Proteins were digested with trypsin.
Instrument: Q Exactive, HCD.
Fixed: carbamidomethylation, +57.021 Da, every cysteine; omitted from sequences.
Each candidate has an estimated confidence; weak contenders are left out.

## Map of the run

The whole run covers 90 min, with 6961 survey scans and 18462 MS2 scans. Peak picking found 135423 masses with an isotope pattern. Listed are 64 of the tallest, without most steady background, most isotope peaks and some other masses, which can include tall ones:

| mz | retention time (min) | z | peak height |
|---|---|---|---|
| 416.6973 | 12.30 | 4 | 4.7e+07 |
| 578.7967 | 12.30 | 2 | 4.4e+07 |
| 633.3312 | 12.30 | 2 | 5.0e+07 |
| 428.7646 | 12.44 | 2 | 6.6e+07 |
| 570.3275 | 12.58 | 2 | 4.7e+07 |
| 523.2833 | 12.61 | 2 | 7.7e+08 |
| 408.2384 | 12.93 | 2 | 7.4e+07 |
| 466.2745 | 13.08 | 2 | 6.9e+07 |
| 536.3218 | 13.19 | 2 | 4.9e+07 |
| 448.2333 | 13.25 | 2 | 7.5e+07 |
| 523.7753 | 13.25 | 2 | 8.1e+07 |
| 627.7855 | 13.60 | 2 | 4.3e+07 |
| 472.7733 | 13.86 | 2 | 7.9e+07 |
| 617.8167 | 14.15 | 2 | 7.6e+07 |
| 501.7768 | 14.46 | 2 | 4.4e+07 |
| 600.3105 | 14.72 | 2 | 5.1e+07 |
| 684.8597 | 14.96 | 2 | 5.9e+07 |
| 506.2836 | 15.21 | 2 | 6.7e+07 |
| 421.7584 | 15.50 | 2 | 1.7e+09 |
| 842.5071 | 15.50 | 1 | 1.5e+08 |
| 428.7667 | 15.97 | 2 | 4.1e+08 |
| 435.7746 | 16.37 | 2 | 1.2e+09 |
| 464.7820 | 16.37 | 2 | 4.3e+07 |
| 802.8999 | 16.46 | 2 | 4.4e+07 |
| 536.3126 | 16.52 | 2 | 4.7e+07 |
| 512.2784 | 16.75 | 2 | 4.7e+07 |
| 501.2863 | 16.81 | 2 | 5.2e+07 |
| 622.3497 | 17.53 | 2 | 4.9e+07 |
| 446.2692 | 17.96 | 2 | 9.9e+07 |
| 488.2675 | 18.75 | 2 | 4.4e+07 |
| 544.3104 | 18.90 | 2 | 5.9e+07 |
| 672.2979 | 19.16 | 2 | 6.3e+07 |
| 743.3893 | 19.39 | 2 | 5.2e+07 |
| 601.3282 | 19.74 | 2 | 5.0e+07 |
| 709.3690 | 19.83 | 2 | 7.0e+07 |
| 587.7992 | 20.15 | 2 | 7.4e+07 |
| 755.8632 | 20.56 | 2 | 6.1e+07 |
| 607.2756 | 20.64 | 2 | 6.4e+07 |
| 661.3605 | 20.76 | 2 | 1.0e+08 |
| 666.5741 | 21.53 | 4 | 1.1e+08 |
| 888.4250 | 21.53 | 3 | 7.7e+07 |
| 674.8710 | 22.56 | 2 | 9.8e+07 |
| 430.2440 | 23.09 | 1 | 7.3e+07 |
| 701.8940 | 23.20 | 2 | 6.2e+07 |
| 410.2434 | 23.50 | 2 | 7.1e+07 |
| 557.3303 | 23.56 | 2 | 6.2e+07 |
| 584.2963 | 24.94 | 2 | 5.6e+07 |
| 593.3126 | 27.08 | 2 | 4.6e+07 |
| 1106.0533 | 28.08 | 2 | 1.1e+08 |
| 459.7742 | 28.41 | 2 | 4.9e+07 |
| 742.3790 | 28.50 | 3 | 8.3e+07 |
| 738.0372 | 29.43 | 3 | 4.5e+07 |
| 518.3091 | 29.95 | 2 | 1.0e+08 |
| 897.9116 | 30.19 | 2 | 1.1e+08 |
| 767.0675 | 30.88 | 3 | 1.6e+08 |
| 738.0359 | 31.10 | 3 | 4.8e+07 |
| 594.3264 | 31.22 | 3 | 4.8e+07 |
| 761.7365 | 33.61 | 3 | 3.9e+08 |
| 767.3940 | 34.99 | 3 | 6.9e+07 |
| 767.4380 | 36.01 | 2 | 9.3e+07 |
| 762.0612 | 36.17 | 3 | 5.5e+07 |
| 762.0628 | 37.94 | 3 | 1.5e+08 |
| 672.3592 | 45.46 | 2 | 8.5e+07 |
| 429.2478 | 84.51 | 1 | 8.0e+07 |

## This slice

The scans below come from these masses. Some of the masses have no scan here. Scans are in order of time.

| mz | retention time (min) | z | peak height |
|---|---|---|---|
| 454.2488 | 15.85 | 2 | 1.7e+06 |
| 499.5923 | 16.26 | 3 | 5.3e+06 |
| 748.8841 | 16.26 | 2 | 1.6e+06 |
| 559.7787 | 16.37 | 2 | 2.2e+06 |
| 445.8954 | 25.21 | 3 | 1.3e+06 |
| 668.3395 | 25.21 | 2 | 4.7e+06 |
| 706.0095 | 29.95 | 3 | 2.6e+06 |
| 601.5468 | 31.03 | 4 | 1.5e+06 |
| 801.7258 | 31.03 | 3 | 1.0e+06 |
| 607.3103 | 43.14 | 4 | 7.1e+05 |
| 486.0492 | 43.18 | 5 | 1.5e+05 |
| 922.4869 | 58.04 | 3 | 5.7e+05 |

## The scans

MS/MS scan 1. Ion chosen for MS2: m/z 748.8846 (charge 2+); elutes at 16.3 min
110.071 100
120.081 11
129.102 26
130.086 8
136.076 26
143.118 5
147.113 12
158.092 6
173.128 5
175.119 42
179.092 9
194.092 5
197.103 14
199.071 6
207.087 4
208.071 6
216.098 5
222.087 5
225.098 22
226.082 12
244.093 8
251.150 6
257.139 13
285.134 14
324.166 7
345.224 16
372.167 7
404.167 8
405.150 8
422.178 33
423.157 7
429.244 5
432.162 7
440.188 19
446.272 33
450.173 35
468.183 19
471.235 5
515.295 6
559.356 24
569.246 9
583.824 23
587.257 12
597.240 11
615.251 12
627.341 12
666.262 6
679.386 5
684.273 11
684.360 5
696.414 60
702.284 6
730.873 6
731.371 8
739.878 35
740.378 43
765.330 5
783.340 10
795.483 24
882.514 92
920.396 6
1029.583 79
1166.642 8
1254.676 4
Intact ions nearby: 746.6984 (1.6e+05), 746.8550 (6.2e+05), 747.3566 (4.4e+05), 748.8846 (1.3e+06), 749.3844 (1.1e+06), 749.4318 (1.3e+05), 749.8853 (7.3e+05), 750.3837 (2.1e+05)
Peak annotations: y1 at 175.119, y3 at 345.224, y4 at 446.272, y5 at 559.356, y6 at 696.414, y7 at 795.483, y8 at 882.514, y9 at 1029.583, y9(2+) at 515.295, y10 at 1166.642, y10(2+) at 583.824, y11(2+) at 627.341, y12(2+) at 684.360, b2 at 244.093, b4 at 468.183, b5 at 615.251, b6 at 702.284, y1-NH3 at 158.092, y4-NH3 at 429.244, y6-NH3 at 679.386, b2-H2O at 226.082, b4-H2O at 450.173, b5-H2O at 597.240, b6-H2O at 684.273, b7-H2O at 783.340, b8-H2O at 920.396, a2 at 216.098, a4 at 440.188, a5 at 587.257, prec-H2O(2+) at 739.878, int SH-CO at 197.103, int SH-H2O at 207.087, int SH at 225.098, int HI at 251.150, int HF-CO at 257.139, int HF at 285.134, int SVH at 324.166, int SHF at 372.167, int HFSV at 471.235, Imm-H at 110.071, Imm-F at 120.081, prec-H2O(2+)+i at 740.378
Matches: {"ENSHFSVHITGLR": 0.99}

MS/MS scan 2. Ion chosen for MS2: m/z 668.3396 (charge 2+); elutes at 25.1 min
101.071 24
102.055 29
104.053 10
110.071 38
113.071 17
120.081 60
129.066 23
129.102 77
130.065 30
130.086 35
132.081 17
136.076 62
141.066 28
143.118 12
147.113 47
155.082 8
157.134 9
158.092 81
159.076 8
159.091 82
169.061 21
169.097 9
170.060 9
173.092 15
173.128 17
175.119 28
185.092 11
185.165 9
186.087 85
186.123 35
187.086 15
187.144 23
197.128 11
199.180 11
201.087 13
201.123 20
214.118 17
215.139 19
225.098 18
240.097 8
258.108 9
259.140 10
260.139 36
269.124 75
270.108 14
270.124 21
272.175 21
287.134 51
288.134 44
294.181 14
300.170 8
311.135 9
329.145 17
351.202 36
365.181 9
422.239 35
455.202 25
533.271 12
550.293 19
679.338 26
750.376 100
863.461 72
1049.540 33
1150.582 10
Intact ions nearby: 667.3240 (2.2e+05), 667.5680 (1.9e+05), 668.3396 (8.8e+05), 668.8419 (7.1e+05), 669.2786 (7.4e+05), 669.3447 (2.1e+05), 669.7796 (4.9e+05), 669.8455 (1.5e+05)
Peak annotations: y1 at 147.113, y2 at 294.181, y3 at 351.202, y4 at 422.239, y5 at 550.293, y6 at 679.338, y7 at 750.376, y8 at 863.461, y9 at 1049.540, y10 at 1150.582, b2 at 186.087, b3 at 287.134, y1-H2O at 129.102, y1-NH3 at 130.086, y5-NH3 at 533.271, b2-NH3 at 169.061, b3-H2O at 269.124, b3-NH3 at 270.108, b4-H2O at 455.202, a2 at 158.092, a3 at 259.140, int AG at 129.066, int AT-H2O at 155.082, int AT at 173.092, int AE at 201.087, int EQ-H2O at 240.097, int EQ at 258.108, int TW-CO at 260.139, int TW-H2O at 270.124, int WI-CO at 272.175, int TW at 288.134, int WI at 300.170, int AEQ-H2O at 311.135, int AEQ at 329.145, Imm-Q at 101.071, Imm-E at 102.055, Imm-F at 120.081, Imm-W at 159.091
Matches: {"NATWIAEQAGFK": 0.99}

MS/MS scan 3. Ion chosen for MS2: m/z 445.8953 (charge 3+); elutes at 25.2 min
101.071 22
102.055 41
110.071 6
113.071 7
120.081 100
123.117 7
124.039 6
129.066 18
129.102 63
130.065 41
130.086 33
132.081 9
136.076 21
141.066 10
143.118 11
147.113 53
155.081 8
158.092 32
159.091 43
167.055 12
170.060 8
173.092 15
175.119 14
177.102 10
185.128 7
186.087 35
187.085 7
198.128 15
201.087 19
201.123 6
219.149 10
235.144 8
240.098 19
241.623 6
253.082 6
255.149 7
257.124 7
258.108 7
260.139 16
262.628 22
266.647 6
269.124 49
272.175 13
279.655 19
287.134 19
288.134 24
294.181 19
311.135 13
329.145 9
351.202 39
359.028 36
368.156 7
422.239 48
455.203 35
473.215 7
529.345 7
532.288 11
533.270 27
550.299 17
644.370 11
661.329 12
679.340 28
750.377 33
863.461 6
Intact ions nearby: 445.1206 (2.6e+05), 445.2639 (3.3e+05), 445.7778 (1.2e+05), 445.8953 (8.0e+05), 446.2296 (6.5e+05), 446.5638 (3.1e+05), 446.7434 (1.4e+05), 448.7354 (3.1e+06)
The same neutral mass as scan 2, in a different charge state and at about the same time. Recurring here: scan 2's y1, y2, y3, y4, y5, y6, y7 and y8.
Peak annotations: y1 at 147.113, y2 at 294.181, y3 at 351.202, y4 at 422.239, y5 at 550.299, y6 at 679.340, y7 at 750.377, y8 at 863.461, b2 at 186.087, b3 at 287.134, b4 at 473.215, y1-H2O at 129.102, y1-NH3 at 130.086, y5-NH3 at 533.270, y6-H2O at 661.329, b3-H2O at 269.124, b4-H2O at 455.203, a2 at 158.092, int AG at 129.066, int AT-H2O at 155.081, int AT at 173.092, int IA at 185.128, int AE at 201.087, int EQ-H2O at 240.098, int QAG at 257.124, int EQ at 258.108, int TW-CO at 260.139, int TW at 288.134, int AEQ-H2O at 311.135, int AEQ at 329.145, Imm-Q at 101.071, Imm-E at 102.055, Imm-F at 120.081, Imm-W at 159.091
Matches: {"NATWIAEQAGFK": 0.99}

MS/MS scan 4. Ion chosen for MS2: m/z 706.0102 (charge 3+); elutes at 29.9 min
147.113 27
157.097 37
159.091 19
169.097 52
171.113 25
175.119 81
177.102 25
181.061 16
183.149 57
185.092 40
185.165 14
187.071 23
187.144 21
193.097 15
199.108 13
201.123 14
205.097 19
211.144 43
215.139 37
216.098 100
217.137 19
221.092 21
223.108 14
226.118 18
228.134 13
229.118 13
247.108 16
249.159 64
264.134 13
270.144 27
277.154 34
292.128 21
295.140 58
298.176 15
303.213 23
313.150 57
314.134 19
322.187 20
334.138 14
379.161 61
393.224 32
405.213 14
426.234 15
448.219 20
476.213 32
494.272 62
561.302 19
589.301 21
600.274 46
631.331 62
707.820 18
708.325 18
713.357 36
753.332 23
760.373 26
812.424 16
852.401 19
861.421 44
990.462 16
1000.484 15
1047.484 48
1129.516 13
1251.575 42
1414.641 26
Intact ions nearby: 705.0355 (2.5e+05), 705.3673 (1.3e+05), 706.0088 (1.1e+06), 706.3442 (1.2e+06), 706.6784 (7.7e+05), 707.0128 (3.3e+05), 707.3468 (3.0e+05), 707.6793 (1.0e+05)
Peak annotations: y1 at 175.119, y2 at 322.187, y3 at 393.224, y4 at 494.272, y5 at 631.331, y6 at 760.373, y7 at 861.421, y8 at 990.462, y9 at 1047.484, y11 at 1251.575, y12 at 1414.641, y12(2+) at 707.820, b2 at 211.144, b3 at 298.176, b4 at 426.234, b5 at 589.301, a2 at 183.149, a5 at 561.302, int PSQ-H2O at 295.140, int PSQ at 313.150, int FGE at 334.138, int SQY at 379.161, int QYL at 405.213, int PSQY at 476.213, y12(2+)+i at 708.325
Matches: {"LPSQYLYGFGETEHTAFR": 0.99}

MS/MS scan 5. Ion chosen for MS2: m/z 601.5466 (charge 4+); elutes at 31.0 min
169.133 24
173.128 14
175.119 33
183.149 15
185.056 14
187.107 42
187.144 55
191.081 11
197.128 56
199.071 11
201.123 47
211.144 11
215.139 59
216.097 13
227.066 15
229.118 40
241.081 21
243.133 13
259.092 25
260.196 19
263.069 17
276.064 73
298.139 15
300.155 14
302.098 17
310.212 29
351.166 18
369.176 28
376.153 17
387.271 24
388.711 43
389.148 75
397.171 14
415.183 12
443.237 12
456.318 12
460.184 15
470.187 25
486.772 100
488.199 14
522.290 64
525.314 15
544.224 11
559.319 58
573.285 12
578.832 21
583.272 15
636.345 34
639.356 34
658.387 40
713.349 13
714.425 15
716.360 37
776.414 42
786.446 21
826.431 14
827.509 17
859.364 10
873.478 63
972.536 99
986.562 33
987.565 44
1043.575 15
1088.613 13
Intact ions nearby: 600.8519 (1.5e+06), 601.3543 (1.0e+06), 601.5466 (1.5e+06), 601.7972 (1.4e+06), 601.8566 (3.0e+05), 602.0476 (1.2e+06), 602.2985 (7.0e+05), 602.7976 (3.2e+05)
Peak annotations: y2 at 260.196, y5 at 525.314, y6 at 639.356, y7 at 776.414, y7(2+) at 388.711, y9 at 972.536, y9(2+) at 486.772, y10 at 1043.575, y10(2+) at 522.290, y11(2+) at 578.832, y12(2+) at 636.345, y13(2+) at 716.360, b2 at 187.107, b5 at 488.199, b8 at 859.364, b3-H2O at 298.139, b5-H2O at 470.187, b6-H2O at 583.272, int GIE at 300.155, int EDG at 302.098, int LCD at 389.148, int EDGI at 415.183, int CDLA at 460.184
Matches: {"SVEDGIEELCDLAPVHNAGHLK": 0.99}

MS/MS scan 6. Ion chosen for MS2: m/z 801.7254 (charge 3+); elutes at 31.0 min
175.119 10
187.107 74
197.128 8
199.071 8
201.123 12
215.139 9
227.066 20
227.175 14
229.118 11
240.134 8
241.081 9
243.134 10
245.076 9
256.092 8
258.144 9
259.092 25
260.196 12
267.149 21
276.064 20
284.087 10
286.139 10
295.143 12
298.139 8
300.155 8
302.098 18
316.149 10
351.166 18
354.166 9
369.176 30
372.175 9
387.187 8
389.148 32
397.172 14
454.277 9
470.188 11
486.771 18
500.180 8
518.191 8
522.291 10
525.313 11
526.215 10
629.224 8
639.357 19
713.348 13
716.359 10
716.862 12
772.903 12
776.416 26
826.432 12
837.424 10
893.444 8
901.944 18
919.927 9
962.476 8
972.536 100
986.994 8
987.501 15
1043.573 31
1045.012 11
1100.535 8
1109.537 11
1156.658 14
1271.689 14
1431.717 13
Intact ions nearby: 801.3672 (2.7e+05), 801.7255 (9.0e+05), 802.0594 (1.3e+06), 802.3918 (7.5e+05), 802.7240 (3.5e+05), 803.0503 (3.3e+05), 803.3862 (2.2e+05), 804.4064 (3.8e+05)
The same neutral mass as scan 5, in a different charge state and at about the same time. The peaks in common include scan 5's y5, y6, y7, y9, y9(2+), y10, y10(2+) and y13(2+).
Peak annotations: y2 at 260.196, y4 at 454.277, y5 at 525.313, y6 at 639.357, y7 at 776.416, y9 at 972.536, y9(2+) at 486.771, y10 at 1043.573, y10(2+) at 522.291, y11 at 1156.658, y12 at 1271.689, y13 at 1431.717, y13(2+) at 716.359, y14(2+) at 772.903, y15(2+) at 837.424, y16(2+) at 901.944, y18(2+) at 986.994, b2 at 187.107, b3 at 316.149, b3-H2O at 298.139, b5-H2O at 470.188, int PV at 197.128, int VE-CO at 201.123, int IE-CO at 215.139, int ED-H2O at 227.066, int VE at 229.118, int EE-H2O at 241.081, int IE at 243.134, int ED at 245.076, int EE at 259.092, int CD at 276.064, int EDG-H2O at 284.087, int DGI at 286.139, int GIE at 300.155, int EDG at 302.098, int IEE-H2O at 354.166, int IEE at 372.175, int LCD at 389.148, int ELCD at 518.191, y13(2+)+i at 716.862, y18(2+)+i at 987.501
Matches: {"SVEDGIEELCDLAPVHNAGHLK": 0.99}

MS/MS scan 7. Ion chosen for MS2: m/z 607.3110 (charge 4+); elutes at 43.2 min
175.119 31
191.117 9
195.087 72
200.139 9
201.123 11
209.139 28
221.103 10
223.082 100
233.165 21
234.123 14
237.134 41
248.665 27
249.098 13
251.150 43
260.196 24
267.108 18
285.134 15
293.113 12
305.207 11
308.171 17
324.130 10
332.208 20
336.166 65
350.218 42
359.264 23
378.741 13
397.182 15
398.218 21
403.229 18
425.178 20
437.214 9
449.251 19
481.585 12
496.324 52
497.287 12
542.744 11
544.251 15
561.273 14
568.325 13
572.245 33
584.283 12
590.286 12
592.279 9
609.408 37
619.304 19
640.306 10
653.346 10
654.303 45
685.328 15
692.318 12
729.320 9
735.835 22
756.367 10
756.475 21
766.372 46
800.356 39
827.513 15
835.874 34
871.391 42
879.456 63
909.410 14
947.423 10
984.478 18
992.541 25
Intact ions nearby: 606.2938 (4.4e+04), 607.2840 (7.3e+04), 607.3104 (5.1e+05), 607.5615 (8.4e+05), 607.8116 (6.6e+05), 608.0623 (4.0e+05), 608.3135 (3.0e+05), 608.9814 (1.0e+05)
Peak annotations: y2 at 260.196, y3 at 359.264, y4 at 496.324, y4(2+) at 248.665, y5 at 609.408, y5(2+) at 305.207, y6 at 756.475, y6(2+) at 378.741, y7 at 827.513, y11(2+) at 653.346, y12(3+) at 481.585, b4 at 425.178, b5 at 572.245, b6 at 685.328, b7 at 756.367, b8 at 871.391, b9 at 984.478, b10(2+) at 561.273, b12(2+) at 654.303, b13(2+) at 735.835, b14(2+) at 800.356, b15(2+) at 835.874, b16(2+) at 909.410, a4 at 397.182, a5 at 544.251, int IHG at 308.171, int HGE at 324.130, int LHV at 350.218, int HFL at 398.218, int ADIH at 437.214, int FLHV at 497.287
Matches: {"GTEHFLADIHGEYEAFLHVLK": 0.99}

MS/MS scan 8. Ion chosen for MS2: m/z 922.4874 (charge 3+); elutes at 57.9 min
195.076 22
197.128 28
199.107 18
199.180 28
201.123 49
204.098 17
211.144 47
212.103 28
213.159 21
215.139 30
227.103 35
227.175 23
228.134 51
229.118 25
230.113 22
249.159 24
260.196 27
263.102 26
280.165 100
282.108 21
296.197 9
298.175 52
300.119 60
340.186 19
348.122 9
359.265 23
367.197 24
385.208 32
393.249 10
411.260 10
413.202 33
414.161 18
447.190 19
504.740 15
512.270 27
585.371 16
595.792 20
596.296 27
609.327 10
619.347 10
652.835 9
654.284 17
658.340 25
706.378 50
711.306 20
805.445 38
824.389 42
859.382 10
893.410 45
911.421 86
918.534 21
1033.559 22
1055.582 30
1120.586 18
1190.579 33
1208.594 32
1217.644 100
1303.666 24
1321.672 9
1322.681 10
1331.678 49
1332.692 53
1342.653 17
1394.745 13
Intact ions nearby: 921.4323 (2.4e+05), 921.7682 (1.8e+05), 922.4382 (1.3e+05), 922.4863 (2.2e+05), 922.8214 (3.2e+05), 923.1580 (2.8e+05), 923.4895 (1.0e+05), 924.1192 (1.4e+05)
Peak annotations: y2 at 260.196, y3 at 359.265, y5 at 619.347, y6 at 706.378, y7 at 805.445, y8 at 918.534, y9 at 1033.559, y10 at 1120.586, y11 at 1217.644, y11(2+) at 609.327, y12 at 1331.678, b7 at 654.284, b9 at 824.389, b10 at 911.421, b11(2+) at 504.740, b13 at 1208.594, b14 at 1321.672, b10-H2O at 893.410, b13-H2O at 1190.579, b13-H2O(2+) at 595.792, b14-H2O at 1303.666, int SPL-H2O at 280.165, int PSD-H2O at 282.108, int SPL at 298.175, int PSD at 300.119, int SME at 348.122, int SPLS at 385.208, int PLSL at 411.260, int PSDI at 413.202, int NPSD at 414.161, int VSME at 447.190, int PSDIV at 512.270, b13-H2O(2+)+i at 596.296, b14+i at 1322.681, y12+i at 1332.692
Matches: {"LGN[+0.9840]GSHSAVSPLSLINPSDIVSMEVLK": 0.90}

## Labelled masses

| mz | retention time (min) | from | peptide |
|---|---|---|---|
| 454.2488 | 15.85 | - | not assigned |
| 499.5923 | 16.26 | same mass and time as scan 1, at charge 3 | ENSHFSVHITGLR |
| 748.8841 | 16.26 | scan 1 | ENSHFSVHITGLR |
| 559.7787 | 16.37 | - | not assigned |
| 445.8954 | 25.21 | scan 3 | NATWIAEQAGFK |
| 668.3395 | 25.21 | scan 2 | NATWIAEQAGFK |
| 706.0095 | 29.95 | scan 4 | LPSQYLYGFGETEHTAFR |
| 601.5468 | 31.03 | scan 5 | SVEDGIEELCDLAPVHNAGHLK |
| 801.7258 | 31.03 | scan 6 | SVEDGIEELCDLAPVHNAGHLK |
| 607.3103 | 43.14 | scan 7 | GTEHFLADIHGEYEAFLHVLK |
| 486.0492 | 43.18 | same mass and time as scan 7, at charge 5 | GTEHFLADIHGEYEAFLHVLK |
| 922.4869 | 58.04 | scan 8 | LGN[+0.9840]GSHSAVSPLSLINPSDIVSMEVLK |